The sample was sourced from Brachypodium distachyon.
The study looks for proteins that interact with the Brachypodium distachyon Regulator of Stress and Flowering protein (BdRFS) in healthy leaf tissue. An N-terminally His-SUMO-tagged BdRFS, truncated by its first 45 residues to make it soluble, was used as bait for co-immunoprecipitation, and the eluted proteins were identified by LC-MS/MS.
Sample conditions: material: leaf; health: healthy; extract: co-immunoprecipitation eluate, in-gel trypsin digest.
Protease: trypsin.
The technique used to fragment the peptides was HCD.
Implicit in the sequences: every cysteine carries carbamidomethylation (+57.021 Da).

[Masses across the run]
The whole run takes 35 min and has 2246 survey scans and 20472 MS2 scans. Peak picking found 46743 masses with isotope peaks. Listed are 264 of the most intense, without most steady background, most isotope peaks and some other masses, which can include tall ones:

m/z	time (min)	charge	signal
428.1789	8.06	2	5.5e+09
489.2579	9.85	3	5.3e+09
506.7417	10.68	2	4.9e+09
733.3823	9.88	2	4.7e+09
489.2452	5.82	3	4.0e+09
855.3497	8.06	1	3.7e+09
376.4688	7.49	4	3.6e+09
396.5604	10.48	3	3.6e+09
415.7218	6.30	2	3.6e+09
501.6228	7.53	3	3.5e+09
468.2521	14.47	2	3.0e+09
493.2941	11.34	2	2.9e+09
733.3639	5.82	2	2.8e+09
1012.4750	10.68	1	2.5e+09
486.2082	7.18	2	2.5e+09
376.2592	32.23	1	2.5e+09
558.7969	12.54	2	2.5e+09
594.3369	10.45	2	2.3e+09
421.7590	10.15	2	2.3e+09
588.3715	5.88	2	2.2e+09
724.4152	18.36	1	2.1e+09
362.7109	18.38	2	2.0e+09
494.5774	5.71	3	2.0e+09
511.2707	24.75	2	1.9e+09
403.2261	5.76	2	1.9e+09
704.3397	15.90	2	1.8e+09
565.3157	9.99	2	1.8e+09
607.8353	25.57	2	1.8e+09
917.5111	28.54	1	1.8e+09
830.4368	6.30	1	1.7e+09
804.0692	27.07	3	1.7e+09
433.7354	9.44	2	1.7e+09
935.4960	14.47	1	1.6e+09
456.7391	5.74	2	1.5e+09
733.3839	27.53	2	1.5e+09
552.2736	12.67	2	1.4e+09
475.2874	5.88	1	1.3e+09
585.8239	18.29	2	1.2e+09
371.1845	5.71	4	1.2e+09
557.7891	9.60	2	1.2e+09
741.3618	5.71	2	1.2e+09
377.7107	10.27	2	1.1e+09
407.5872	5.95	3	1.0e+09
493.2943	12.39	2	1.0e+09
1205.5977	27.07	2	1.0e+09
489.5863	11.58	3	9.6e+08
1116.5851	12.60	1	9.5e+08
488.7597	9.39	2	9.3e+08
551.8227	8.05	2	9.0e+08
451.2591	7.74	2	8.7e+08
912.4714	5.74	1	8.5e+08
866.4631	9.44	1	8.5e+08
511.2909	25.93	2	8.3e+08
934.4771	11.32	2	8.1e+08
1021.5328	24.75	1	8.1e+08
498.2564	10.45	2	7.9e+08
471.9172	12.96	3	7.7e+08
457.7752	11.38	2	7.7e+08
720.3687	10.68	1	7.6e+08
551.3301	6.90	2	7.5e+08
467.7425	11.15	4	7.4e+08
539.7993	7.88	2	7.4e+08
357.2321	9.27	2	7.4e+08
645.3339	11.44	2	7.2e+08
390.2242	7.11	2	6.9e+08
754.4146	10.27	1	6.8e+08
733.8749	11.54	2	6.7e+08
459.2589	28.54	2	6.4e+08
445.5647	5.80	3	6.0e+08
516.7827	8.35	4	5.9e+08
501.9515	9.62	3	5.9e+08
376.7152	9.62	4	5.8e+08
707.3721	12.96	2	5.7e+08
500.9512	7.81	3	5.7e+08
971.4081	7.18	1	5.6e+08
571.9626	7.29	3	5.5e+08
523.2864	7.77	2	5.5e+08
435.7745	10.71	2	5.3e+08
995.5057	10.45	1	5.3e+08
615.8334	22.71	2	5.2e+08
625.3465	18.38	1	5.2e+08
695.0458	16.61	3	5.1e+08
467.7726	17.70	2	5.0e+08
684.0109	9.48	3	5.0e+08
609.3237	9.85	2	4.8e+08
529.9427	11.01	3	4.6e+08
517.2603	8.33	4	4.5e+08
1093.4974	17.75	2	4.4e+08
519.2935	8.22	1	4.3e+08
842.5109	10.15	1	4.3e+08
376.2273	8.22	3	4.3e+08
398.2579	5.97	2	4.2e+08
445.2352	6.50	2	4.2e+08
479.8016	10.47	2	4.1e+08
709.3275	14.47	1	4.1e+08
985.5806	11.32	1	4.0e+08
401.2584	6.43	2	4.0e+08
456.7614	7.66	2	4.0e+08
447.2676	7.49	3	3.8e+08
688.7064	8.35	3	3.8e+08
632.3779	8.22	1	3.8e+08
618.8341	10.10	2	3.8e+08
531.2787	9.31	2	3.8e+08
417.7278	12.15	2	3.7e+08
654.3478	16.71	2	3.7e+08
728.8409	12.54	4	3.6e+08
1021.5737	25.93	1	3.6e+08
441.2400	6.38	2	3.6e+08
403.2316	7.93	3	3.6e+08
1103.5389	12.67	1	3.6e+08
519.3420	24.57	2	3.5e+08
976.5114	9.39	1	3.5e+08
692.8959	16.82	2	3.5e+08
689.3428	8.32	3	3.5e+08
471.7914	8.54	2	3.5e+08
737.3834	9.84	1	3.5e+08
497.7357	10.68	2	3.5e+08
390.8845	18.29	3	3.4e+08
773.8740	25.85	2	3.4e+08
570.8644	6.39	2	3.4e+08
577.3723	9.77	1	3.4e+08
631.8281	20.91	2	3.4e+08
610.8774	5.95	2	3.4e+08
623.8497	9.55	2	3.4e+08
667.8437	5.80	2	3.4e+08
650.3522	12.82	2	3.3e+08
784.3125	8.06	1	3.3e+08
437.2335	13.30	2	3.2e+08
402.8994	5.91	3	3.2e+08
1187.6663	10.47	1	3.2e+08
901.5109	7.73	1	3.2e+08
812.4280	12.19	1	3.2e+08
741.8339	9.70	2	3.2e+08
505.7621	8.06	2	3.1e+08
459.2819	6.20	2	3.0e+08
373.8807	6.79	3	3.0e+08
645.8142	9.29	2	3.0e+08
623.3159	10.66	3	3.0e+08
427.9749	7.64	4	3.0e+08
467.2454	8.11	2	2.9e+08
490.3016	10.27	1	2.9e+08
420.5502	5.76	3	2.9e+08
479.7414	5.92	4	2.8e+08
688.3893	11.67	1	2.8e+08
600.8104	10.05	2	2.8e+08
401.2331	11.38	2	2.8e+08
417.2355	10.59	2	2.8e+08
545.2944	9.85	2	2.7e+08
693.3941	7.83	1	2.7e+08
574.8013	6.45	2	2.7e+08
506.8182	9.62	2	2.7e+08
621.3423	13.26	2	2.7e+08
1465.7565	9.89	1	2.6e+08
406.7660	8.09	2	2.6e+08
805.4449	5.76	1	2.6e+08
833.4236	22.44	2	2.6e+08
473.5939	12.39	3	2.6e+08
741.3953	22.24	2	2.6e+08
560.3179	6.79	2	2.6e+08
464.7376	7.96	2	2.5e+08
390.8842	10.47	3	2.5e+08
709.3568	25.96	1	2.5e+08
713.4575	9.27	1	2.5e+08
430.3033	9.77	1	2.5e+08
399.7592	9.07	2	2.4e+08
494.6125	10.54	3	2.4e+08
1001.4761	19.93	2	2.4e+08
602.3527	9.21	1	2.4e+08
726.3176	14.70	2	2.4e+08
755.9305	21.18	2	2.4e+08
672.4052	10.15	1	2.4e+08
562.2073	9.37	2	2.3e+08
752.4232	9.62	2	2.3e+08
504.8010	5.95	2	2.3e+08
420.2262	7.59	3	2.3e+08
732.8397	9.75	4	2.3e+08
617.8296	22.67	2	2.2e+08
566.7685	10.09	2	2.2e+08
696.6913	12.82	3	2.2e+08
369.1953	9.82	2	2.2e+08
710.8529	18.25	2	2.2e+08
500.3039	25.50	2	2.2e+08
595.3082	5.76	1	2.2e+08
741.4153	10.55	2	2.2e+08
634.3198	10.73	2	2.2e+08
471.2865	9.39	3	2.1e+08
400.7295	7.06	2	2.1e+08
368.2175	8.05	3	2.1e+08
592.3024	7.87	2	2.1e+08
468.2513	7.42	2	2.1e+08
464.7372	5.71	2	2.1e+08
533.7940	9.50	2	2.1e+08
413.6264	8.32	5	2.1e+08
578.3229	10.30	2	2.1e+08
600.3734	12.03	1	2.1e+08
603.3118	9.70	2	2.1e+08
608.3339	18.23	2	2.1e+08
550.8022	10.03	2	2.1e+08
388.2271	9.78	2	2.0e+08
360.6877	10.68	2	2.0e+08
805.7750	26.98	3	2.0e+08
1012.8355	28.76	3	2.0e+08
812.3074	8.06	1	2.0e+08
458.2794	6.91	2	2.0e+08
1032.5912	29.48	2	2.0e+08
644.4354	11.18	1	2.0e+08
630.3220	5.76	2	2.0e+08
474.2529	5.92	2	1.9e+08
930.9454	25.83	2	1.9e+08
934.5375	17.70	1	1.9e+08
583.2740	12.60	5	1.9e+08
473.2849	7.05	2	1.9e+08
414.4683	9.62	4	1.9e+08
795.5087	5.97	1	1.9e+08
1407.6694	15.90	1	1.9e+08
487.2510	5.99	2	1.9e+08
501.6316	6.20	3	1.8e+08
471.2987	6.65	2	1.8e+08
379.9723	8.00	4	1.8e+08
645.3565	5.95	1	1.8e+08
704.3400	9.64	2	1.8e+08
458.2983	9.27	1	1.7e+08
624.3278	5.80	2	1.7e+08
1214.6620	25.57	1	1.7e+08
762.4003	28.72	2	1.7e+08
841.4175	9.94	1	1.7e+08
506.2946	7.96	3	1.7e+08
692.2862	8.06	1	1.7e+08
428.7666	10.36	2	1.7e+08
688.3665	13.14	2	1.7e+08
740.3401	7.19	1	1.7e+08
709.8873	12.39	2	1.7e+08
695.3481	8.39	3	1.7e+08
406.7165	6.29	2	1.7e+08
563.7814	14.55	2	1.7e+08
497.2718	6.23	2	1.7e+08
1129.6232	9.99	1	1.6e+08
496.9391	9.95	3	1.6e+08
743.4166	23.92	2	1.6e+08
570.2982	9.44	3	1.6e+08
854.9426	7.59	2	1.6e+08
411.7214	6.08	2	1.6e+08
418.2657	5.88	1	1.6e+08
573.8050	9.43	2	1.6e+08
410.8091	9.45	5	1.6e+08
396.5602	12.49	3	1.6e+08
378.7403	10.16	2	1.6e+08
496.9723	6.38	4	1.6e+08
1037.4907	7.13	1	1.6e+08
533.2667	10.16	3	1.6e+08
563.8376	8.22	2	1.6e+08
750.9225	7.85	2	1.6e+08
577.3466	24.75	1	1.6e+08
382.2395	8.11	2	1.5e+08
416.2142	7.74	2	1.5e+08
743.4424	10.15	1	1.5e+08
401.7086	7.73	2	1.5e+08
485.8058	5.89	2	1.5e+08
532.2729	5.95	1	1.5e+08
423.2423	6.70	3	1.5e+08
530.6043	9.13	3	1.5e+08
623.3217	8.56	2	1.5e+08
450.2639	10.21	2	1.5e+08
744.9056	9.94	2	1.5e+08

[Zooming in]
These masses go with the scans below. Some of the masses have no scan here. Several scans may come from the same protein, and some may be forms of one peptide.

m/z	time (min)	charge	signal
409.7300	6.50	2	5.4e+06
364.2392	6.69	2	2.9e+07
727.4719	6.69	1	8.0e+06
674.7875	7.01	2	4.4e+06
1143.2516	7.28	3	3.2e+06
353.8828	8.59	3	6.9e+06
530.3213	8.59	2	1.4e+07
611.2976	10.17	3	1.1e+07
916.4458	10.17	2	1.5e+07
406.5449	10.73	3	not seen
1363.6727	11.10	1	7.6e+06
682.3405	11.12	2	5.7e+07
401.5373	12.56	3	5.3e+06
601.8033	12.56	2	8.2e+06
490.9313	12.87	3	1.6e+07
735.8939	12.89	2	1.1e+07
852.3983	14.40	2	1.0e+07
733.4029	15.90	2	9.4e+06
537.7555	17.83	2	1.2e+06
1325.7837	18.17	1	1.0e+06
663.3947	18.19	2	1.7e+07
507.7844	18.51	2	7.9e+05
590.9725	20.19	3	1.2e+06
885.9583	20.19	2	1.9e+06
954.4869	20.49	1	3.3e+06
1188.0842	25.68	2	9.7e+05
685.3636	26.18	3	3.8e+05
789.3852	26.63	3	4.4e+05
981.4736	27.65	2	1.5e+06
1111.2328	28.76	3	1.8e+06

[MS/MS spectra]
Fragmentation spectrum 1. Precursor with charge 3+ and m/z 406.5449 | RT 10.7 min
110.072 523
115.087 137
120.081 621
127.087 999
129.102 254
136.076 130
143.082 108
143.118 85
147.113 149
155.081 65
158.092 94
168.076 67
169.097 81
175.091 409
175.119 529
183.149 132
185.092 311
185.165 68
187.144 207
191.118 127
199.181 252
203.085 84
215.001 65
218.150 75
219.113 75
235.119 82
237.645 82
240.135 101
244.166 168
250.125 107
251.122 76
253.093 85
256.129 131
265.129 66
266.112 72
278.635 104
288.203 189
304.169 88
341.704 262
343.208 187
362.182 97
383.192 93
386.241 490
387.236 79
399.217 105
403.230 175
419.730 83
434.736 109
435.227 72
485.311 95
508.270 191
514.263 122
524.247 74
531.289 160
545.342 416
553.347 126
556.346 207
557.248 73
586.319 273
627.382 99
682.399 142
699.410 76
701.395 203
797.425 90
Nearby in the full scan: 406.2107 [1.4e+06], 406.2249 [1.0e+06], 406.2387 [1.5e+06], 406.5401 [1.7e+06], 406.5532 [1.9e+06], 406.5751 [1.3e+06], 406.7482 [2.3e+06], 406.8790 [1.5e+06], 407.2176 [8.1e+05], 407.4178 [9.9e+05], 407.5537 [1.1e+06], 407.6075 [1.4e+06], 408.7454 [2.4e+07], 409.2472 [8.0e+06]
First choice: AMFADHGTVLR
ID confidence: 0.99
From: Small ribosomal subunit protein cS22 (LOC100825966, A0A0Q3ETT0)
Ions assigned: 175.119 -> y1+, 288.203 -> y2+, 545.342 -> y5+, 682.399 -> y6+, 341.704 -> y6++, 797.425 -> y7+, 399.217 -> y7++, 434.736 -> y8++, 508.270 -> y9++, 203.085 -> b2+, 158.092 -> y1-NH3+, 175.091 -> a2+, 110.072 -> H immonium, 120.081 -> F immonium

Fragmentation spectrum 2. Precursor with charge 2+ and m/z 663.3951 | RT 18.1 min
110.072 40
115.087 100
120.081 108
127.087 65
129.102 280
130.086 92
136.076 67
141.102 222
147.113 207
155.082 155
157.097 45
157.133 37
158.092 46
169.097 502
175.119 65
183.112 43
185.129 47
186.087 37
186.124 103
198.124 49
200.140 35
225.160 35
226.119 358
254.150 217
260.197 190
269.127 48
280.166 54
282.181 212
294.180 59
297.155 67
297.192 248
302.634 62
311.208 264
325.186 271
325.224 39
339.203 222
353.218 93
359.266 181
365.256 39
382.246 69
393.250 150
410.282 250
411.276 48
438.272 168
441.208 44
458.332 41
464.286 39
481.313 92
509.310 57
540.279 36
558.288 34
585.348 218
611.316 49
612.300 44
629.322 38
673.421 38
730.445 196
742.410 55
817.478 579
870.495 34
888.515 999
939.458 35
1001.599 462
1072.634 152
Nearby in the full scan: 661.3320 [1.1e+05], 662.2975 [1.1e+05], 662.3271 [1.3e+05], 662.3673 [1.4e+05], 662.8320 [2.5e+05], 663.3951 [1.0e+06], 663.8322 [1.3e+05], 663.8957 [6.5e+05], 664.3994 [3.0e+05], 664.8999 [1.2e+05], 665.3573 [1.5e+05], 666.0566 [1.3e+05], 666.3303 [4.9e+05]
First choice: VGPALASGNTVVLK
ID confidence: 0.99
From: Aldehyde dehydrogenase domain-containing protein (LOC100833155, I1GZ41)
Ions assigned: 147.113 -> y1+, 260.197 -> y2+, 359.266 -> y3+, 458.332 -> y4+, 673.421 -> y6+, 730.445 -> y7+, 817.478 -> y8+, 888.515 -> y9+, 1001.599 -> y10+, 1072.634 -> y11+, 585.348 -> y12++, 157.097 -> b2+, 254.150 -> b3+, 325.186 -> b4+, 438.272 -> b5+, 509.310 -> b6+, 130.086 -> y1-NH3+, 129.102 -> a2+, 297.192 -> a4+, 481.313 -> a6+, 127.087 -> internal GP-CO, 141.102 -> internal PA-CO, 155.082 -> internal GP, 157.133 -> internal AL-CO, 169.097 -> internal PA, 185.129 -> internal AL, 226.119 -> internal GPA, 282.181 -> internal PAL, 339.203 -> internal GPAL, 353.218 -> internal PALA

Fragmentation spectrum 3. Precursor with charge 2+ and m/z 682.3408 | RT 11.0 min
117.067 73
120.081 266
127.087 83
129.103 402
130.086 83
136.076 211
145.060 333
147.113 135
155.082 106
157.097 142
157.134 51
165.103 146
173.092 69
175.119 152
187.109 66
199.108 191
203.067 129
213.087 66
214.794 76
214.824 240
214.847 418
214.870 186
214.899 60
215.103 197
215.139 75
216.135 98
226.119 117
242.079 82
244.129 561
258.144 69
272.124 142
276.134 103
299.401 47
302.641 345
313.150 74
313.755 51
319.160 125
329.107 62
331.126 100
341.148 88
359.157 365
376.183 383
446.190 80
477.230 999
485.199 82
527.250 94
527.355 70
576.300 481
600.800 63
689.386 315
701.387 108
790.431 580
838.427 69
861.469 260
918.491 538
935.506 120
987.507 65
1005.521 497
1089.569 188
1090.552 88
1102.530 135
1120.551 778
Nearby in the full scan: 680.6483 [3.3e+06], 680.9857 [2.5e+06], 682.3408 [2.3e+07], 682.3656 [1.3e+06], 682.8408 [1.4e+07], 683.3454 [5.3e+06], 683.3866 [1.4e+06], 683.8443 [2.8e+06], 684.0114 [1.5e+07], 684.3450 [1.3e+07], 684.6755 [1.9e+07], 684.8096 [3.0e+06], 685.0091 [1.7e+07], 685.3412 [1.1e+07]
First choice: SGVDSGATLVTGGDK
ID confidence: 0.99
From: Aldehyde dehydrogenase domain-containing protein (LOC100833155, I1GZ41)
Ions assigned: 147.113 -> y1+, 319.160 -> y3+, 376.183 -> y4+, 477.230 -> y5+, 576.300 -> y6+, 689.386 -> y7+, 790.431 -> y8+, 861.469 -> y9+, 918.491 -> y10+, 1005.521 -> y11+, 1120.551 -> y12+, 145.060 -> b2+, 244.129 -> b3+, 359.157 -> b4+, 446.190 -> b5+, 1102.530 -> b13+, 129.103 -> y1-H2O+, 130.086 -> y1-NH3+, 987.507 -> y11-H2O+, 226.119 -> b3-H2O+, 341.148 -> b4-H2O+, 485.199 -> b6-H2O+, 117.067 -> a2+, 216.135 -> a3+, 155.082 -> internal AT-H2O, 157.097 -> internal GV, 173.092 -> internal AT, 187.109 -> internal VD-CO, 203.067 -> internal DS, 215.103 -> internal VD, 215.139 -> internal TL, 258.144 -> internal VTG, 272.124 -> internal GVD, 331.126 -> internal DSGA

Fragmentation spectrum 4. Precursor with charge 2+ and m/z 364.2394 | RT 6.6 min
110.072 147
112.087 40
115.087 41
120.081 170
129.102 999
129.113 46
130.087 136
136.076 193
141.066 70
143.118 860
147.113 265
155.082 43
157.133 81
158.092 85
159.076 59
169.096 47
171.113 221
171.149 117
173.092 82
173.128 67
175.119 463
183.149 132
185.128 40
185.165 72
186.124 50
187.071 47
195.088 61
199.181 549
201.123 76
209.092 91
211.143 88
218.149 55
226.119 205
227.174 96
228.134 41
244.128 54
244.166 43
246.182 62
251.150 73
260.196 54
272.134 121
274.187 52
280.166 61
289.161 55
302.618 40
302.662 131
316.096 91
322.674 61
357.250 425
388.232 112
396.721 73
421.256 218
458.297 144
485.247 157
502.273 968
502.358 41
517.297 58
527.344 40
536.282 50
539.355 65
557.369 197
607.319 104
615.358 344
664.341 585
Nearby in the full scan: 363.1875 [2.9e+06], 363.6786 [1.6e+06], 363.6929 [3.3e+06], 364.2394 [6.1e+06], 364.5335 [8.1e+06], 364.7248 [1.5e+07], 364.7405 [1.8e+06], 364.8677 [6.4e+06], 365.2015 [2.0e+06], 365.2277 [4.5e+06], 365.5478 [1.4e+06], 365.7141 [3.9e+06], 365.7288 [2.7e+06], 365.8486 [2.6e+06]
First choice: AVVTPIK
ID confidence: 0.98
From: Aldehyde dehydrogenase domain-containing protein (LOC100833155, I1GZ41)
Ions assigned: 147.113 -> y1+, 260.196 -> y2+, 357.250 -> y3+, 458.297 -> y4+, 557.369 -> y5+, 171.113 -> b2+, 129.102 -> y1-H2O+, 130.087 -> y1-NH3+, 539.355 -> y5-H2O+, 143.118 -> a2+
Probably co-isolated: IADKGADFVR, charge 3, m/z 364.53; its peaks: 175.119 -> y1+, 185.128 -> b2+, 274.187 -> y2+, 421.256 -> y3+, 536.282 -> y4+, 607.319 -> y5+, 664.341 -> y6+

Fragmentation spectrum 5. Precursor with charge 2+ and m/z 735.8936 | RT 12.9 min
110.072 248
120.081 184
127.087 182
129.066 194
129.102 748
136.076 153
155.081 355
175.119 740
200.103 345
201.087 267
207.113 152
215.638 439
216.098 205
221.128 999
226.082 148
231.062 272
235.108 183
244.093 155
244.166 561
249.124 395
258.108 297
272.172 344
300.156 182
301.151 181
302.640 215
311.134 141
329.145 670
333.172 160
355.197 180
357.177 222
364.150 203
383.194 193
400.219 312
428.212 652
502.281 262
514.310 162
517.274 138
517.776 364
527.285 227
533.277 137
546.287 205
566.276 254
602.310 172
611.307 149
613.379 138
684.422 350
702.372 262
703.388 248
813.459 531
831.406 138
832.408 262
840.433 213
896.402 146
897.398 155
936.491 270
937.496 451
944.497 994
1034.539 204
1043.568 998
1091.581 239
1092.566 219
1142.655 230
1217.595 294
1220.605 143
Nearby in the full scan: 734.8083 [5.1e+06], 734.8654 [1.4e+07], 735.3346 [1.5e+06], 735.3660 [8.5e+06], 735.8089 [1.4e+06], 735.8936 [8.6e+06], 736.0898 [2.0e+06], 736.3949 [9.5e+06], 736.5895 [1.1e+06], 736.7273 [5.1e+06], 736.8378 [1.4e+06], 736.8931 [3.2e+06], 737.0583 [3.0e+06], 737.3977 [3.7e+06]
First choice: AGAEVVMEAVNKPR
ID confidence: 0.99
From: Inositol-1-monophosphatase (LOC100823772, I1HXP2)
Ions assigned: 175.119 -> y1+, 272.172 -> y2+, 514.310 -> y4+, 613.379 -> y5+, 684.422 -> y6+, 813.459 -> y7+, 944.497 -> y8+, 1043.568 -> y9+, 129.066 -> b2+, 200.103 -> b3+, 329.145 -> b4+, 428.212 -> b5+, 527.285 -> b6+, 311.134 -> b4-H2O+, 301.151 -> a4+, 400.219 -> a5+, 258.108 -> internal GAE, 300.156 -> internal AEV, 357.177 -> internal GAEV

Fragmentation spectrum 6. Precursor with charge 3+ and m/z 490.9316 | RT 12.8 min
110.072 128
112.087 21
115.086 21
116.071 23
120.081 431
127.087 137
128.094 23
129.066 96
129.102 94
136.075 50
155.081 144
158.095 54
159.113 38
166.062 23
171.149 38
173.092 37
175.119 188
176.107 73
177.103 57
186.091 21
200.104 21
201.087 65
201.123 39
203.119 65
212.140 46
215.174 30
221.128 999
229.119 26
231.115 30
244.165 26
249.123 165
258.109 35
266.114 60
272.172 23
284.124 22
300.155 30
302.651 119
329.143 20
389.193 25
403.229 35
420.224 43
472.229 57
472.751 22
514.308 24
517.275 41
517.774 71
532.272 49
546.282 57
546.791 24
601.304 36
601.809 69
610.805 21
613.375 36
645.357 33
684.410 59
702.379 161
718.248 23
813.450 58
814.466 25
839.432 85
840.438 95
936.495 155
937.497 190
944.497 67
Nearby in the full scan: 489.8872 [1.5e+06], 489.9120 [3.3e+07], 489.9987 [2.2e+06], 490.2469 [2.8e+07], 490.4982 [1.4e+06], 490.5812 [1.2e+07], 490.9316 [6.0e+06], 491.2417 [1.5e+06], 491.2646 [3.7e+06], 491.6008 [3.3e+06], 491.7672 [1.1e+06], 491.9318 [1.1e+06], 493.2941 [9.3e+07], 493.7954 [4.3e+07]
The same neutral mass as scan 5, in a different charge state and at about the same time. Shared peaks include scan 5's b4+, y1+, y2+, y4+, y5+, y6+, y7+ and y8+.
First choice: AGAEVVMEAVNKPR
ID confidence: 0.90
From: Inositol-1-monophosphatase (LOC100823772, I1HXP2)
Ions assigned: 175.119 -> y1+, 272.172 -> y2+, 514.308 -> y4+, 613.375 -> y5+, 684.410 -> y6+, 813.450 -> y7+, 944.497 -> y8+, 472.751 -> y8++, 129.066 -> b2+, 200.104 -> b3+, 329.143 -> b4+, 158.095 -> y1-NH3+, 112.087 -> R-NH3 immonium

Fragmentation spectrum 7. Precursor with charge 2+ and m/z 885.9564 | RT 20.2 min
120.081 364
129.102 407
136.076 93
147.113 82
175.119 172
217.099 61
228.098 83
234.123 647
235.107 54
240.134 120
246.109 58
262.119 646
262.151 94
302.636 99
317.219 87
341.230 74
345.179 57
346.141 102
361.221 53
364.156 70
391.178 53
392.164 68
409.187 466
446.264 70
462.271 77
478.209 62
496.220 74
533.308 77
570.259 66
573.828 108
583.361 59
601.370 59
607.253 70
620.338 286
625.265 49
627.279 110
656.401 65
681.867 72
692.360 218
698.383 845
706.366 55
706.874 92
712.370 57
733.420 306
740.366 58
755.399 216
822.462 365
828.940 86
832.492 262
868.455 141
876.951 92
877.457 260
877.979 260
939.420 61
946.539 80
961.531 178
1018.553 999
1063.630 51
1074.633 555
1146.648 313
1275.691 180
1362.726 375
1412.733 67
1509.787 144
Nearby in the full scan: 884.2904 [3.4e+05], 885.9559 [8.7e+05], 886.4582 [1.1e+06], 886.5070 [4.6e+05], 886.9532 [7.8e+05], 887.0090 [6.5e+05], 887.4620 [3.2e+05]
First choice: NFFSEKGEVLSATVSR
ID confidence: 0.99
From: Small ribosomal subunit protein cS22 (LOC100825966, A0A0Q3ETT0)
Ions assigned: 175.119 -> y1+, 262.151 -> y2+, 361.221 -> y3+, 462.271 -> y4+, 533.308 -> y5+, 620.338 -> y6+, 733.420 -> y7+, 832.492 -> y8+, 961.531 -> y9+, 1018.553 -> y10+, 1146.648 -> y11+, 573.828 -> y11++, 1275.691 -> y12+, 1362.726 -> y13+, 681.867 -> y13++, 755.399 -> y14++, 828.940 -> y15++, 262.119 -> b2+, 409.187 -> b3+, 496.220 -> b4+, 625.265 -> b5+, 939.420 -> b8+, 391.178 -> b3-H2O+, 392.164 -> b3-NH3+, 478.209 -> b4-H2O+, 607.253 -> b5-H2O+, 234.123 -> a2+, 876.951 -> p-H2O++, 217.099 -> internal FS-H2O, 235.107 -> internal FS, 345.179 -> internal SEK, 120.081 -> F immonium

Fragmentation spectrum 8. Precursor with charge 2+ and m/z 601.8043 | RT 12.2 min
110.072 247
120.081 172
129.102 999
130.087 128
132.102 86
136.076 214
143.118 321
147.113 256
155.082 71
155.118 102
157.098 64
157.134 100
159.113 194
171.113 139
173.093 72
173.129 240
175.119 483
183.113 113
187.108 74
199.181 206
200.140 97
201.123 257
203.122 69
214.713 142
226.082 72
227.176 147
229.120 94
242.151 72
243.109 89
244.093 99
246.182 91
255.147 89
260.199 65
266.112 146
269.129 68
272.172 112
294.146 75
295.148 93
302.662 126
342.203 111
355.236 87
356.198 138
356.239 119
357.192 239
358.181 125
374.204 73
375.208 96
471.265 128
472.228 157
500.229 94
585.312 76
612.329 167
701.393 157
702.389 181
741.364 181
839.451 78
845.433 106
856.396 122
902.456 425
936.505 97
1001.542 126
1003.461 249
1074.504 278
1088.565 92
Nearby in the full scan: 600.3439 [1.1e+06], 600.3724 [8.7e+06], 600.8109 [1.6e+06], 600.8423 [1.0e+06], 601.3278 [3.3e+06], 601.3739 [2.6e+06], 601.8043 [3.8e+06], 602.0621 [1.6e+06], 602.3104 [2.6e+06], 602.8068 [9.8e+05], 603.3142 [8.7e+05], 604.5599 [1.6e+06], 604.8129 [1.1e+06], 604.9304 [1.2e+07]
First choice: KAFDEGPWPR
ID confidence: 0.99
From: Aldehyde dehydrogenase domain-containing protein (LOC100833155, I1GZ41)
Ions assigned: 175.119 -> y1+, 272.172 -> y2+, 612.329 -> y5+, 741.364 -> y6+, 856.396 -> y7+, 1003.461 -> y8+, 1074.504 -> y9+, 200.140 -> b2+, 255.147 -> y2-NH3+, 183.113 -> b2-NH3+, 120.081 -> F immonium

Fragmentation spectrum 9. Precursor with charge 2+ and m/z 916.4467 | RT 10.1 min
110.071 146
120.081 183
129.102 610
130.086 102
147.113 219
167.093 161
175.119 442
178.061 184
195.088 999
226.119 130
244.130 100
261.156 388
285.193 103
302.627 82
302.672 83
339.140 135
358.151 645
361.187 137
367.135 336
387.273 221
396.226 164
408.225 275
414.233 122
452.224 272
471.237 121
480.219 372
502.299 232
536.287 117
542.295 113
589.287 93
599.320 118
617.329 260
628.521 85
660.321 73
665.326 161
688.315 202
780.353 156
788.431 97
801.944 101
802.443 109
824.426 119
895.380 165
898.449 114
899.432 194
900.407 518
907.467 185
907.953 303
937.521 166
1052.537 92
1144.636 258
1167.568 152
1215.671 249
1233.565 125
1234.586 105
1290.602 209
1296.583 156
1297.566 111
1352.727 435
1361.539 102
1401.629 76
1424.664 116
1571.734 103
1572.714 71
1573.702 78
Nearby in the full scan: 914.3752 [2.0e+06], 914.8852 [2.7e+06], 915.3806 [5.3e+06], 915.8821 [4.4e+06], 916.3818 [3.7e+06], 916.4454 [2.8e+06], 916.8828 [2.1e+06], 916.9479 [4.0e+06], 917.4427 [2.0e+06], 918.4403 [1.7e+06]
First choice: KGVEQGPQIDDEQFNK
ID confidence: 0.99
From: Aldehyde dehydrogenase domain-containing protein (LOC100833155, I1GZ41)
Ions assigned: 147.113 -> y1+, 261.156 -> y2+, 408.225 -> y3+, 536.287 -> y4+, 665.326 -> y5+, 780.353 -> y6+, 895.380 -> y7+, 1233.565 -> y10+, 1290.602 -> y11+, 285.193 -> b3+, 414.233 -> b4+, 542.295 -> b5+, 599.320 -> b6+, 824.426 -> b8+, 1052.537 -> b10+, 1167.568 -> b11+, 1424.664 -> b13+, 1571.734 -> b14+, 129.102 -> y1-H2O+, 130.086 -> y1-NH3+, 244.130 -> y2-NH3+, 1401.629 -> y12-NH3+, 396.226 -> b4-H2O+, 120.081 -> F immonium

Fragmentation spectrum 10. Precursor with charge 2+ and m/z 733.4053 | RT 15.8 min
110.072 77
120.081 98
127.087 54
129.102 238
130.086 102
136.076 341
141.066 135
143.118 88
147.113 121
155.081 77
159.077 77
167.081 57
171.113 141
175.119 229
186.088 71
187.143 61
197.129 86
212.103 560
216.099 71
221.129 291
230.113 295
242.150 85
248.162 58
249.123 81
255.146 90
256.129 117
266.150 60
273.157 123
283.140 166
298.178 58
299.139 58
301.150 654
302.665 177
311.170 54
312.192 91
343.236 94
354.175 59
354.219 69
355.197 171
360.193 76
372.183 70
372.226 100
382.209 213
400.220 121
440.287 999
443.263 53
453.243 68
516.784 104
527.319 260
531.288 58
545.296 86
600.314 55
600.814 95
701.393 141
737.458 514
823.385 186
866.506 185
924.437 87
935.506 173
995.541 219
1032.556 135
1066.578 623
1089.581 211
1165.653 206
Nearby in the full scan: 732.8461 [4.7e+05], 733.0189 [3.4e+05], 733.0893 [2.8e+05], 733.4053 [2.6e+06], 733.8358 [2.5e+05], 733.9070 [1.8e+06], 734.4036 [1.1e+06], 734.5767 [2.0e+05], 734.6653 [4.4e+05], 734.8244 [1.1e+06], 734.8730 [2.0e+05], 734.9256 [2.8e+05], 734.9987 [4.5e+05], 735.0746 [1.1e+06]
First choice: GTAAVAEEPISPPVK
ID confidence: 0.99
From: Aldehyde dehydrogenase domain-containing protein (LOC100833155, I1GZ41)
Ions assigned: 147.113 -> y1+, 343.236 -> y3+, 440.287 -> y4+, 527.319 -> y5+, 737.458 -> y7+, 866.506 -> y8+, 995.541 -> y9+, 1066.578 -> y10+, 1165.653 -> y11+, 159.077 -> b2+, 230.113 -> b3+, 301.150 -> b4+, 400.220 -> b5+, 129.102 -> y1-H2O+, 130.086 -> y1-NH3+, 141.066 -> b2-H2O+, 212.103 -> b3-H2O+, 283.140 -> b4-H2O+, 382.209 -> b5-H2O+, 453.243 -> b6-H2O+, 273.157 -> a4+, 372.226 -> a5+, 143.118 -> internal AV-CO, 171.113 -> internal AV, 197.129 -> internal PV, 242.150 -> internal AAV, 298.178 -> internal PIS

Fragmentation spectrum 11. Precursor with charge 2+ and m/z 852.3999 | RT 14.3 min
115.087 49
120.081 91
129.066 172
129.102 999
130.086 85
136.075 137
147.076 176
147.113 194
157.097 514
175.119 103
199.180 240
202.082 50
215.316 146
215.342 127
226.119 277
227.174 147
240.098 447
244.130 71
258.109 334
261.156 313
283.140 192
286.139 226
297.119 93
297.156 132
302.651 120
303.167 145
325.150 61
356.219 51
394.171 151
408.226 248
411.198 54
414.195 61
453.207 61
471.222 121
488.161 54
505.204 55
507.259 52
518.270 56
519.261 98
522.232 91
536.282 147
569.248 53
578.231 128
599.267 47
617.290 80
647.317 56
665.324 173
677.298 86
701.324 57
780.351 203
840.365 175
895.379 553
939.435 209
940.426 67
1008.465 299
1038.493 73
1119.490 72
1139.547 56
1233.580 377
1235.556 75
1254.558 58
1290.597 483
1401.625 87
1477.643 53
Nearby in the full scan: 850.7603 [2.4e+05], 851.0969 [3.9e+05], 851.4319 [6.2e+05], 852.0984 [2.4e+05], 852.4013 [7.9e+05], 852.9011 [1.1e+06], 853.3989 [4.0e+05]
Relative to scan 9, this peptide measures about 128.09 Da lighter. Recurring here: that scan's y2+, y3+, y4+, y5+, y6+, y7+, y10+ and y11+. Moved by the same mass: scan 9's b3+ to 157.097 (b2+ here), b4+ to 286.139 (b3+ here), b5+ to 414.195 (b4+ here), b6+ to 471.222 (b5+ here).
First choice: GVEQGPQIDDEQFNK
ID confidence: 0.99
From: Aldehyde dehydrogenase domain-containing protein (LOC100833155, I1GZ41)
Ions assigned: 147.113 -> y1+, 261.156 -> y2+, 408.226 -> y3+, 536.282 -> y4+, 665.324 -> y5+, 780.351 -> y6+, 895.379 -> y7+, 1008.465 -> y8+, 1233.580 -> y10+, 617.290 -> y10++, 1290.597 -> y11+, 157.097 -> b2+, 286.139 -> b3+, 414.195 -> b4+, 471.222 -> b5+, 130.086 -> y1-NH3+, 244.130 -> y2-NH3+, 518.270 -> y4-H2O+, 519.261 -> y4-NH3+, 647.317 -> y5-H2O+, 1119.490 -> y9-NH3+, 1401.625 -> y12-NH3+, 701.324 -> y12-NH3++, 453.207 -> b5-H2O+, 129.102 -> a2+, 226.119 -> internal PQ, 240.098 -> internal EQ-H2O, 258.109 -> internal EQ, 283.140 -> internal QGP, 411.198 -> internal QGPQ, 488.161 -> internal DDEQ, 120.081 -> F immonium

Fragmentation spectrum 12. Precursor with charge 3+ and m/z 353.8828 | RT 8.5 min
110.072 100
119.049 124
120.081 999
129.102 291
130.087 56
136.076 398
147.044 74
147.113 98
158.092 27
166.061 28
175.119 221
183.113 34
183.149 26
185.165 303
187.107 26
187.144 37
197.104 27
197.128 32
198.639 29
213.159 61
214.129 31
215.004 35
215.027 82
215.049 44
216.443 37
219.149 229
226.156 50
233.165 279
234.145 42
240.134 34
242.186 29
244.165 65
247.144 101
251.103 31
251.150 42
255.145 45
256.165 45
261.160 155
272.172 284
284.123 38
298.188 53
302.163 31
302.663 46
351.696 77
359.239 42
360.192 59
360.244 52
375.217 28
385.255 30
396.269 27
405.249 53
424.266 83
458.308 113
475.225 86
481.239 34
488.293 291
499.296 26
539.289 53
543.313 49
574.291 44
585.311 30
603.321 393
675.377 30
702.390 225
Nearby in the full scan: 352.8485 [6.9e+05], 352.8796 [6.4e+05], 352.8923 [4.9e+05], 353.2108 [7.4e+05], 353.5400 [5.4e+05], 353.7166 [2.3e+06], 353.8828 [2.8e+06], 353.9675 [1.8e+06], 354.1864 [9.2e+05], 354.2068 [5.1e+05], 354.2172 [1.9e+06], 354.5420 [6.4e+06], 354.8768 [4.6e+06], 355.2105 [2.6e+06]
First choice: KLYVGNIPR
ID confidence: 0.99
From: Small ribosomal subunit protein cS22 (LOC100825966, A0A0Q3ETT0)
Ions assigned: 175.119 -> y1+, 272.172 -> y2+, 385.255 -> y3+, 499.296 -> y4+, 242.186 -> b2+, 405.249 -> b3+, 675.377 -> b6+, 158.092 -> y1-NH3+, 255.145 -> y2-NH3+, 539.289 -> y5-NH3+, 136.076 -> Y immonium

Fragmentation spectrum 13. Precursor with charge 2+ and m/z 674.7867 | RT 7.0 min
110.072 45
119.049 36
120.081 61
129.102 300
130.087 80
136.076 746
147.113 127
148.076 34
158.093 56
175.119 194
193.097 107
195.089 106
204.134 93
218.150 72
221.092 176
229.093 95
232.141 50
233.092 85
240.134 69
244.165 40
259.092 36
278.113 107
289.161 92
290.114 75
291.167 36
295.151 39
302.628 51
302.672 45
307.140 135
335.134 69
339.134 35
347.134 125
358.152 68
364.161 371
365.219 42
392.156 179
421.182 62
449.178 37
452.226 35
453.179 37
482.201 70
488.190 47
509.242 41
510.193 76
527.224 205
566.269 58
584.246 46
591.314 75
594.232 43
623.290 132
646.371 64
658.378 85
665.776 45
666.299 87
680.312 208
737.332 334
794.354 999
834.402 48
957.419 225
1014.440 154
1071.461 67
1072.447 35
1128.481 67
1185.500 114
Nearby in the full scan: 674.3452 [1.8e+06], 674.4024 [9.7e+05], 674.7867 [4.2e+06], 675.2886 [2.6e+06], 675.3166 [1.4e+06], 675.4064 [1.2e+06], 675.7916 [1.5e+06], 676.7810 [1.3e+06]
First choice: YGGGGYGGGGGGYGGR
ID confidence: 0.99
From: Uncharacterized protein (LOC100834082, I1GL67)
Ions assigned: 175.119 -> y1+, 232.141 -> y2+, 289.161 -> y3+, 452.226 -> y4+, 509.242 -> y5+, 566.269 -> y6+, 623.290 -> y7+, 680.312 -> y8+, 737.332 -> y9+, 794.354 -> y10+, 957.419 -> y11+, 1014.440 -> y12+, 1071.461 -> y13+, 1128.481 -> y14+, 1185.500 -> y15+, 221.092 -> b2+, 278.113 -> b3+, 335.134 -> b4+, 392.156 -> b5+, 158.093 -> y1-NH3+, 594.232 -> b7-H2O+, 193.097 -> a2+, 307.140 -> a4+, 364.161 -> a5+, 665.776 -> p-H2O++, 229.093 -> internal GGGG, 136.076 -> Y immonium

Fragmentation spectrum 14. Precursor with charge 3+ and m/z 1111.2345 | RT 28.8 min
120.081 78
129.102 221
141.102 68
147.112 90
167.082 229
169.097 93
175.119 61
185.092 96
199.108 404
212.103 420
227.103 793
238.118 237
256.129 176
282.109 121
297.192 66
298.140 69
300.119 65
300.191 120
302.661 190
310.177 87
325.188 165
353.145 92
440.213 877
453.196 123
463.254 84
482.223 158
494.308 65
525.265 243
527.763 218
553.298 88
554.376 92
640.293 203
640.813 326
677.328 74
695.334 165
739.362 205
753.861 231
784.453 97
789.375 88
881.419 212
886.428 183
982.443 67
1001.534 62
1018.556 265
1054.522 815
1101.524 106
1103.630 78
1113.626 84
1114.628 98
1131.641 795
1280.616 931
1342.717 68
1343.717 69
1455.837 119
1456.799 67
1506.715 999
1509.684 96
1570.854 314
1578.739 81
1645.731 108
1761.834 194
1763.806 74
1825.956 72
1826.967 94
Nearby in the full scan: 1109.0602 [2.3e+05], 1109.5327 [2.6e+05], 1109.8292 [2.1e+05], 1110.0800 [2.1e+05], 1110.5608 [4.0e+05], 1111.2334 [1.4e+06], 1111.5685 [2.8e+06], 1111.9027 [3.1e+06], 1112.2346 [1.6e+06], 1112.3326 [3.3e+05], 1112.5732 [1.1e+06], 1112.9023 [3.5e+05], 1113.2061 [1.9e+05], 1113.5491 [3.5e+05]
First choice: IKVNVTESFLPNIDPSAPEPEPAFVDSQYK
ID confidence: 0.99
From: Small ribosomal subunit protein cS22 (LOC100825966, A0A0Q3ETT0)
Ions assigned: 147.112 -> y1+, 310.177 -> y2+, 525.265 -> y4+, 640.293 -> y5+, 739.362 -> y6+, 886.428 -> y7+, 1054.522 -> y9+, 527.763 -> y9++, 1280.616 -> y11+, 640.813 -> y11++, 1506.715 -> y13+, 753.861 -> y13++, 789.375 -> y14++, 1761.834 -> y16+, 881.419 -> y16++, 554.376 -> b5+, 784.453 -> b7+, 1018.556 -> b9+, 1131.641 -> b10+, 1342.717 -> b12+, 1455.837 -> b13+, 1570.854 -> b14+, 1825.956 -> b17+, 129.102 -> y1-H2O+, 1001.534 -> b9-NH3+, 1113.626 -> b10-H2O+, 1114.628 -> b10-NH3+, 141.102 -> internal AP-CO, 167.082 -> internal PS-H2O, 169.097 -> internal AP, 185.092 -> internal PS, 199.108 -> internal PE-CO, 212.103 -> internal PN, 227.103 -> internal PE, 238.118 -> internal PSA-H2O, 256.129 -> internal PSA, 282.109 -> internal DPS-H2O, 298.140 -> internal APE, 300.119 -> internal DPS, 325.188 -> internal LPN, 440.213 -> internal PNID, 453.196 -> internal PEPE, 482.223 -> internal PSAPE, 120.081 -> F immonium, 1343.717 -> b12+ isotope, 1826.967 -> b17+ isotope

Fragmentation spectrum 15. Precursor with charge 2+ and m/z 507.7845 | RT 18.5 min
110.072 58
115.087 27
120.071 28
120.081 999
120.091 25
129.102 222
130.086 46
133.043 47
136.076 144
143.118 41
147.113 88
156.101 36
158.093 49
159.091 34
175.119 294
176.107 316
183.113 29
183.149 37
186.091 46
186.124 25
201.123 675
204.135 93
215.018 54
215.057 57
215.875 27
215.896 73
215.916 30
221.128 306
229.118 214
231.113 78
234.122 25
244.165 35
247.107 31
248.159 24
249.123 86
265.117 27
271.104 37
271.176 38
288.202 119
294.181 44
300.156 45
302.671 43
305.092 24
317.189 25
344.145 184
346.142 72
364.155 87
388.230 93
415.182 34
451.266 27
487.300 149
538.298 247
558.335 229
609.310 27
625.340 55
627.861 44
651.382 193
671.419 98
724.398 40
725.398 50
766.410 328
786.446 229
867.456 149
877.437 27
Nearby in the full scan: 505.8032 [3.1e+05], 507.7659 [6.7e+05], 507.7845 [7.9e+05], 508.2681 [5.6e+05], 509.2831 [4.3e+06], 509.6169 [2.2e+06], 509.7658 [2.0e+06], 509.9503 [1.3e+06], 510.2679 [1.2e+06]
First choice: DIDLAVAAAR
ID confidence: 0.99
From: Aldehyde dehydrogenase domain-containing protein (LOC100833155, I1GZ41)
Ions assigned: 175.119 -> y1+, 388.230 -> y4+, 487.300 -> y5+, 558.335 -> y6+, 671.419 -> y7+, 786.446 -> y8+, 229.118 -> b2+, 344.145 -> b3+, 158.093 -> y1-NH3+, 201.123 -> a2+, 300.156 -> internal DLA

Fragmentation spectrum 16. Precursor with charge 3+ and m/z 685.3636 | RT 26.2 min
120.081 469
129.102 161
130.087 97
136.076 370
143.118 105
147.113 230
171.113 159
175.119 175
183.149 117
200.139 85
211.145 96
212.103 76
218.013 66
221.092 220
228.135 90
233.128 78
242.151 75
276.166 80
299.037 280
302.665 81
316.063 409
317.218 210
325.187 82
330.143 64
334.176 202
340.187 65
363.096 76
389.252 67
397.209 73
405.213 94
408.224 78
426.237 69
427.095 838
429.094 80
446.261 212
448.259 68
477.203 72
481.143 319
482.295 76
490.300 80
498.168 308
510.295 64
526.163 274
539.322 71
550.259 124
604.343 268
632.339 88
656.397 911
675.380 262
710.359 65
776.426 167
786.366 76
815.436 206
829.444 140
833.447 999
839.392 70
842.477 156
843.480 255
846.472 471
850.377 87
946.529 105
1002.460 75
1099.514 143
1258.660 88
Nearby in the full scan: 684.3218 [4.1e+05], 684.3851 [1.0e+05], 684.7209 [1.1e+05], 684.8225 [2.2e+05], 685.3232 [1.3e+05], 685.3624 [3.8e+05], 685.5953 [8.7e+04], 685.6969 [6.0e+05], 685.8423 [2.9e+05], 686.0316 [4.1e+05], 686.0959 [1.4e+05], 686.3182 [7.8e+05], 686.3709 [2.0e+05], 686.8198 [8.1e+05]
First choice: YGLAAGVFTNNLGTANTLTR
ID confidence: 0.99
From: Aldehyde dehydrogenase domain-containing protein (LOC100833155, I1GZ41)
Ions assigned: 175.119 -> y1+, 276.166 -> y2+, 389.252 -> y3+, 490.300 -> y4+, 604.343 -> y5+, 675.380 -> y6+, 776.426 -> y7+, 833.447 -> y8+, 946.529 -> y9+, 221.092 -> b2+, 334.176 -> b3+, 405.213 -> b4+, 632.339 -> b7+, 815.436 -> y8-H2O+, 408.224 -> y8-H2O++, 228.135 -> internal AGV, 242.151 -> internal GLA, 330.143 -> internal TNN, 120.081 -> F immonium, 136.076 -> Y immonium

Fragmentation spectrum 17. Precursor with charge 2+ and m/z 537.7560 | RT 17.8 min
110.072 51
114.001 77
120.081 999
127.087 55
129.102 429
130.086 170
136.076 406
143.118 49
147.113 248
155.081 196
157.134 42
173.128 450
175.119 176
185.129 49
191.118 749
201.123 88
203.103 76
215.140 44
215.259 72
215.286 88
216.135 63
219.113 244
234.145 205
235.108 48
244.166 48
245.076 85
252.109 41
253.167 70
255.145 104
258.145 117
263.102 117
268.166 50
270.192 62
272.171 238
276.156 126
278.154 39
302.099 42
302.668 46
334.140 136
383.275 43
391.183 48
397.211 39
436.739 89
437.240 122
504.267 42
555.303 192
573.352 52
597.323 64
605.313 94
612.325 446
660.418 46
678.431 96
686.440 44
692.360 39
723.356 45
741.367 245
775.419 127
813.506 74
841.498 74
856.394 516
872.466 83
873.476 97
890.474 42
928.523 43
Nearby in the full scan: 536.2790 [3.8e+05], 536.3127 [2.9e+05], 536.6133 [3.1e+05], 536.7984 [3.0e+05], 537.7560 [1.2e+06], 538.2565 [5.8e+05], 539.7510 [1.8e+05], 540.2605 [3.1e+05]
Against scan 8, the neutral mass is about 128.10 Da lighter. Shared peaks include scan 8's y1+, y2+, y5+, y6+ and y7+.
First choice: AFDEGPWPR
ID confidence: 0.99
From: Aldehyde dehydrogenase domain-containing protein (LOC100833155, I1GZ41)
Ions assigned: 175.119 -> y1+, 272.171 -> y2+, 555.303 -> y4+, 278.154 -> y4++, 612.325 -> y5+, 741.367 -> y6+, 856.394 -> y7+, 219.113 -> b2+, 334.140 -> b3+, 255.145 -> y2-NH3+, 723.356 -> y6-H2O+, 191.118 -> a2+, 127.087 -> internal GP-CO, 155.081 -> internal GP, 235.108 -> internal FD-CO, 245.076 -> internal DE, 263.102 -> internal FD, 302.099 -> internal DEG, 120.081 -> F immonium
Probably co-isolated: SLPGITIDEK, charge 2, m/z 536.80; its peaks: 147.113 -> y1+, 201.123 -> b2+, 276.156 -> y2+, 391.183 -> y3+, 504.267 -> y4+, 605.313 -> y5+, 775.419 -> y7+, 872.466 -> y8+

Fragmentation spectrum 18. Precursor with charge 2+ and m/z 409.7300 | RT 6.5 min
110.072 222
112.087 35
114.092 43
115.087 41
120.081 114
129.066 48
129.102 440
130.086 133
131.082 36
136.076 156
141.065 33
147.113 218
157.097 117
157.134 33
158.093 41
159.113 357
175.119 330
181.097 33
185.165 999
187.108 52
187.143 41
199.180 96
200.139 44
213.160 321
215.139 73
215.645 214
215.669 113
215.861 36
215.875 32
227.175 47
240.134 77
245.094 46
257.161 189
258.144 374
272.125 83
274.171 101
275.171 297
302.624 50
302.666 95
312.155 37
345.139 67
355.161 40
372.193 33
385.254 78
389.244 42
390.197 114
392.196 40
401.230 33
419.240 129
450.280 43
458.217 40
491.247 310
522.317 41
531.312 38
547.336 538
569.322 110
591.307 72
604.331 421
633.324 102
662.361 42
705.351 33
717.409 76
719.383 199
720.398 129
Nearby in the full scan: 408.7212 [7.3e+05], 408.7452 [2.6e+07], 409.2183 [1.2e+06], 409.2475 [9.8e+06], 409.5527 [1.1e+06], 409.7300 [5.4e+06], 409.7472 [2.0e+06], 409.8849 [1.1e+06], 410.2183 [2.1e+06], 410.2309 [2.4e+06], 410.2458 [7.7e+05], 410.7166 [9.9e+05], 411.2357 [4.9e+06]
First choice: VGDPFRK
ID confidence: 0.98
From: Aldehyde dehydrogenase domain-containing protein (LOC100833155, I1GZ41)
Ions assigned: 147.113 -> y1+, 450.280 -> y3+, 547.336 -> y4+, 274.171 -> y4++, 662.361 -> y5+, 719.383 -> y6+, 157.097 -> b2+, 272.125 -> b3+, 130.086 -> y1-NH3+, 129.102 -> a2+, 401.230 -> internal PFR, 112.087 -> R-NH3 immonium, 120.081 -> F immonium

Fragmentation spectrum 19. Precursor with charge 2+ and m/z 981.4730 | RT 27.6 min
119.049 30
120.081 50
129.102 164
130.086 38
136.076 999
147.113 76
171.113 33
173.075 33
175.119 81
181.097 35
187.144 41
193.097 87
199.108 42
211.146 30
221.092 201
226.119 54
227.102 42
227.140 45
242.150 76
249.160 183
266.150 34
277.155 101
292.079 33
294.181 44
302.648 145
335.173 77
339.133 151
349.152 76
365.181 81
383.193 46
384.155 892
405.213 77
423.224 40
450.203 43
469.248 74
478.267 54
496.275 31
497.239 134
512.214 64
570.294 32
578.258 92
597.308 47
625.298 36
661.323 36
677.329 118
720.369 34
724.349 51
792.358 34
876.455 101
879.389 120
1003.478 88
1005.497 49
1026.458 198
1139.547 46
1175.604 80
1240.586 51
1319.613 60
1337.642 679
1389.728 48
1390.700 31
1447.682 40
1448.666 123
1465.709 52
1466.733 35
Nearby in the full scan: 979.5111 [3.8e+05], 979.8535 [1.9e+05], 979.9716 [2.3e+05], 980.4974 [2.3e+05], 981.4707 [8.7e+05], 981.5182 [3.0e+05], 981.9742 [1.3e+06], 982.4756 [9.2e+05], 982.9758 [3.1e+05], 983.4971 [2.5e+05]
First choice: GYYIQPTIFSDVQDGMK
ID confidence: 0.99
From: Aldehyde dehydrogenase domain-containing protein (LOC100833155, I1GZ41)
Ions assigned: 147.113 -> y1+, 335.173 -> y3+, 450.203 -> y4+, 578.258 -> y5+, 677.329 -> y6+, 792.358 -> y7+, 879.389 -> y8+, 1026.458 -> y9+, 1139.547 -> y10+, 1240.586 -> y11+, 1337.642 -> y12+, 1465.709 -> y13+, 221.092 -> b2+, 384.155 -> b3+, 497.239 -> b4+, 625.298 -> b5+, 129.102 -> y1-H2O+, 130.086 -> y1-NH3+, 1447.682 -> y13-H2O+, 1448.666 -> y13-NH3+, 724.349 -> y13-H2O++, 193.097 -> a2+, 469.248 -> a4+, 597.308 -> a5+, 171.113 -> internal PT-CO, 181.097 -> internal PT-H2O, 199.108 -> internal PT, 226.119 -> internal QP, 242.150 -> internal IQ, 249.160 -> internal YI-CO, 277.155 -> internal YI, 405.213 -> internal YIQ, 661.323 -> internal PTIFSD, 120.081 -> F immonium, 136.076 -> Y immonium

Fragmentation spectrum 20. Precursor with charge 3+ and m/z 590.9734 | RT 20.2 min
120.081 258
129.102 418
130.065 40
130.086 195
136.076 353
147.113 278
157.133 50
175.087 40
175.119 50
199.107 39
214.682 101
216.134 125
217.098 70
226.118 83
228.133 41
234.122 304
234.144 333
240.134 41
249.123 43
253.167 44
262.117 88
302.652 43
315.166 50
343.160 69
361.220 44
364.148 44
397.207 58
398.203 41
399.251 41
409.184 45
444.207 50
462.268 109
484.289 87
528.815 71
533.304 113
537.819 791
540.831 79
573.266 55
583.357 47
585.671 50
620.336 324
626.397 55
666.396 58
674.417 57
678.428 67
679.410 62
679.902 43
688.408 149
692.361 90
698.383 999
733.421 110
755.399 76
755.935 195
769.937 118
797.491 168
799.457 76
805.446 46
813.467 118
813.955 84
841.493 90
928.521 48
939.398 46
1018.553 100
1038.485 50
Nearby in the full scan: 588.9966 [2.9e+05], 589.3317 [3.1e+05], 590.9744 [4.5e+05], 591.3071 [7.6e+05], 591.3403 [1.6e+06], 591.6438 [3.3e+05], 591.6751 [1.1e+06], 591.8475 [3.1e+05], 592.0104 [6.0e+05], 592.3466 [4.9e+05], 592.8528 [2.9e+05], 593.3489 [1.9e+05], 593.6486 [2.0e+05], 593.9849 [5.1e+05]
The same neutral mass as scan 7, at another charge and at about the same time. The peaks in common include scan 7's y1+, y3+, y4+, y5+, y6+, y7+, y10+ and y14++.
First choice: NFFSEKGEVLSATVSR
ID confidence: 0.99
From: Small ribosomal subunit protein cS22 (LOC100825966, A0A0Q3ETT0)
Ions assigned: 175.119 -> y1+, 361.220 -> y3+, 462.268 -> y4+, 533.304 -> y5+, 620.336 -> y6+, 733.421 -> y7+, 1018.553 -> y10+, 755.399 -> y14++, 262.117 -> b2+, 409.184 -> b3+, 1038.485 -> b9+, 234.122 -> a2+, 315.166 -> internal EKG, 364.148 -> internal FSE, 444.207 -> internal EKGE, 120.081 -> F immonium
Probably co-isolated: ALRLEDLRIPPTYSK, charge 3, m/z 591.34; its peaks: 147.113 -> y1+, 234.144 -> y2+, 397.207 -> y3+, 583.357 -> b5+, 692.361 -> y6+, 698.383 -> b6+, 805.446 -> y7+

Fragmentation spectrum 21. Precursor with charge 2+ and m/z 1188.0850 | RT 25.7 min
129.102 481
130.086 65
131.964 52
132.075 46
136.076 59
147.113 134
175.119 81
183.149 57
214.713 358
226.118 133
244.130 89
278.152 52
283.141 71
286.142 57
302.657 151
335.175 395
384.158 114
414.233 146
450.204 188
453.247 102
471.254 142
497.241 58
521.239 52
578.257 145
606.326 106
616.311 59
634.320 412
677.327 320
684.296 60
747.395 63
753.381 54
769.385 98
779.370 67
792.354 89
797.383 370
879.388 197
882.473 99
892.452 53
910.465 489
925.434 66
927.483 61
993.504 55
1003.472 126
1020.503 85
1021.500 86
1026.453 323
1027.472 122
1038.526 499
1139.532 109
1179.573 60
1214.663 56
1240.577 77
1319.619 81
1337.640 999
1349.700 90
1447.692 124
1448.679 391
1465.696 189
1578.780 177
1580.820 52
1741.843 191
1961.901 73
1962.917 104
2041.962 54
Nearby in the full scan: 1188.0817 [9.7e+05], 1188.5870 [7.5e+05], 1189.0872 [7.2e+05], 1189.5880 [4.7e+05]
Compared with scan 19, this peptide measures about 413.22 Da heavier. Shared peaks include scan 19's y6+, y7+, y8+, y9+, y10+, y11+, y12+ and y13+. Shifted by that mass: that scan's b2+ to 634.320 (b6+ here), b3+ to 797.383 (b7+ here), b4+ to 910.465 (b8+ here), b5+ to 1038.526 (b9+ here).
First choice: LGDKGYYIQPTIFSDVQDGMK
ID confidence: 0.99
From: Aldehyde dehydrogenase domain-containing protein (LOC100833155, I1GZ41)
Ions assigned: 147.113 -> y1+, 278.152 -> y2+, 335.175 -> y3+, 450.204 -> y4+, 578.257 -> y5+, 677.327 -> y6+, 792.354 -> y7+, 879.388 -> y8+, 1026.453 -> y9+, 1139.532 -> y10+, 1240.577 -> y11+, 1337.640 -> y12+, 1465.696 -> y13+, 1578.780 -> y14+, 1741.843 -> y15+, 1961.901 -> y17+, 286.142 -> b3+, 414.233 -> b4+, 471.254 -> b5+, 634.320 -> b6+, 797.383 -> b7+, 910.465 -> b8+, 1038.526 -> b9+, 1349.700 -> b12+, 129.102 -> y1-H2O+, 130.086 -> y1-NH3+, 1319.619 -> y12-H2O+, 1447.692 -> y13-H2O+, 1448.679 -> y13-NH3+, 453.247 -> b5-H2O+, 616.311 -> b6-H2O+, 779.370 -> b7-H2O+, 892.452 -> b8-H2O+, 1020.503 -> b9-H2O+, 1021.500 -> b9-NH3+, 606.326 -> a6+, 769.385 -> a7+, 882.473 -> a8+, 1179.573 -> p-NH3++, 226.118 -> internal QP, 244.130 -> internal DK, 497.241 -> internal GYYI, 136.076 -> Y immonium, 1962.917 -> y17+ isotope

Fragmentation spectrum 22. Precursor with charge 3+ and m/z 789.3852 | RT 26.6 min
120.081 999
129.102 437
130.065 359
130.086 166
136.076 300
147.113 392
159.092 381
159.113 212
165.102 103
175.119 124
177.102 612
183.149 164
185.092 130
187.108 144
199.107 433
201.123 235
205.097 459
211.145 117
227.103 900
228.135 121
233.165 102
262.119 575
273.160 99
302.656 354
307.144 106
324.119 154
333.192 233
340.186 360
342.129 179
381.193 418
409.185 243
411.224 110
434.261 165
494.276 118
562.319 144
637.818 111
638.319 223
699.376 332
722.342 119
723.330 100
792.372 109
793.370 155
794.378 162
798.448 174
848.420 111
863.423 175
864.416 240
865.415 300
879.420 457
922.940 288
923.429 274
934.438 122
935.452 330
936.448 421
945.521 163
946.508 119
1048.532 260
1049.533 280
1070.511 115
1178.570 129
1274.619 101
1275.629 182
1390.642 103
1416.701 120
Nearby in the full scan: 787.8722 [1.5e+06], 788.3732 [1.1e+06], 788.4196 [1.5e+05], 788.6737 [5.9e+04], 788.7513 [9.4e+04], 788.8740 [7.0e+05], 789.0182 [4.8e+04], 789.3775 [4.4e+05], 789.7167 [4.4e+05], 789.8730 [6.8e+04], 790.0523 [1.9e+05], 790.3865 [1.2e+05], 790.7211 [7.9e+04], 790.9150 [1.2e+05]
First choice: GFGFISPEDGGEDLFVHQSSIK
ID confidence: 0.99
From: Uncharacterized protein (LOC100834082, I1GL67)
Ions assigned: 147.113 -> y1+, 434.261 -> y4+, 562.319 -> y5+, 699.376 -> y6+, 798.448 -> y7+, 945.521 -> y8+, 1416.701 -> y13+, 879.420 -> y16++, 922.940 -> y17++, 205.097 -> b2+, 262.119 -> b3+, 409.185 -> b4+, 129.102 -> y1-H2O+, 130.086 -> y1-NH3+, 177.102 -> a2+, 381.193 -> a4+, 324.119 -> internal PED-H2O, 342.129 -> internal PED, 120.081 -> F immonium

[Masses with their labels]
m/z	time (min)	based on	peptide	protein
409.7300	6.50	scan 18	VGDPFRK	Aldehyde dehydrogenase domain-containing protein (I1GZ41)
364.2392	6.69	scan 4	AVVTPIK	Aldehyde dehydrogenase domain-containing protein (I1GZ41)
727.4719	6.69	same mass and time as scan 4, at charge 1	AVVTPIK	Aldehyde dehydrogenase domain-containing protein (I1GZ41)
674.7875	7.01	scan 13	YGGGGYGGGGGGYGGR	Uncharacterized protein (I1GL67)
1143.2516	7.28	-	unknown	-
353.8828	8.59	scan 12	KLYVGNIPR	Small ribosomal subunit protein cS22 (A0A0Q3ETT0)
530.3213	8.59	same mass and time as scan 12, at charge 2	KLYVGNIPR	Small ribosomal subunit protein cS22 (A0A0Q3ETT0)
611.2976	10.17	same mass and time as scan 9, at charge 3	KGVEQGPQIDDEQFNK	Aldehyde dehydrogenase domain-containing protein (I1GZ41)
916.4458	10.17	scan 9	KGVEQGPQIDDEQFNK	Aldehyde dehydrogenase domain-containing protein (I1GZ41)
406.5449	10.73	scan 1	AMFADHGTVLR	Small ribosomal subunit protein cS22 (A0A0Q3ETT0)
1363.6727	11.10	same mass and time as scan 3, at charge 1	SGVDSGATLVTGGDK	Aldehyde dehydrogenase domain-containing protein (I1GZ41)
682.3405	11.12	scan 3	SGVDSGATLVTGGDK	Aldehyde dehydrogenase domain-containing protein (I1GZ41)
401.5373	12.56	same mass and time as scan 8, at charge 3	KAFDEGPWPR	Aldehyde dehydrogenase domain-containing protein (I1GZ41)
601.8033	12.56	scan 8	KAFDEGPWPR	Aldehyde dehydrogenase domain-containing protein (I1GZ41)
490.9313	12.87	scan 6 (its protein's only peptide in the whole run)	AGAEVVMEAVNKPR	Inositol-1-monophosphatase (I1HXP2) (rests on one peptide)
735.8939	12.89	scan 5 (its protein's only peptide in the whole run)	AGAEVVMEAVNKPR	Inositol-1-monophosphatase (I1HXP2) (rests on one peptide)
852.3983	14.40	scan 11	GVEQGPQIDDEQFNK	Aldehyde dehydrogenase domain-containing protein (I1GZ41)
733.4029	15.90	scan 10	GTAAVAEEPISPPVK	Aldehyde dehydrogenase domain-containing protein (I1GZ41)
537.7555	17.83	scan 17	AFDEGPWPR	Aldehyde dehydrogenase domain-containing protein (I1GZ41)
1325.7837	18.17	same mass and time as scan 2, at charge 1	VGPALASGNTVVLK	Aldehyde dehydrogenase domain-containing protein (I1GZ41)
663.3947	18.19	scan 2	VGPALASGNTVVLK	Aldehyde dehydrogenase domain-containing protein (I1GZ41)
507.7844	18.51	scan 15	DIDLAVAAAR	Aldehyde dehydrogenase domain-containing protein (I1GZ41)
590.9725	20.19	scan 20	NFFSEKGEVLSATVSR	Small ribosomal subunit protein cS22 (A0A0Q3ETT0)
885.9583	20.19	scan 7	NFFSEKGEVLSATVSR	Small ribosomal subunit protein cS22 (A0A0Q3ETT0)
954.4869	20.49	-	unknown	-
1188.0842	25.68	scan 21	LGDKGYYIQPTIFSDVQDGMK	Aldehyde dehydrogenase domain-containing protein (I1GZ41)
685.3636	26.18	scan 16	YGLAAGVFTNNLGTANTLTR	Aldehyde dehydrogenase domain-containing protein (I1GZ41)
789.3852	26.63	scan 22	GFGFISPEDGGEDLFVHQSSIK	Uncharacterized protein (I1GL67)
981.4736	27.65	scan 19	GYYIQPTIFSDVQDGMK	Aldehyde dehydrogenase domain-containing protein (I1GZ41)
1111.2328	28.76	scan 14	IKVNVTESFLPNIDPSAPEPEPAFVDSQYK	Small ribosomal subunit protein cS22 (A0A0Q3ETT0)

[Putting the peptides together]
- Scans 1, 7, 12, 14 and 20: 4 peptides of Small ribosomal subunit protein cS22 (LOC100825966, A0A0Q3ETT0). These scans cover residues 70-78, 87-97, 140-169 and 186-201 of its 259 residues.
- Scans 2, 3, 4, 8, 9, 10, 11, 15, 16, 17, 18, 19 and 21: 13 peptides of Aldehyde dehydrogenase domain-containing protein (LOC100833155, I1GZ41). These scans cover residues 50-64, 106-125, 226-239, 378-399, 406-441, 472-491 and 537-543 of its 548 residues.
- Scans 13 and 22: 2 peptides of Uncharacterized protein (LOC100834082, I1GL67). These scans cover residues 17-38 and 121-136 of its 203 residues.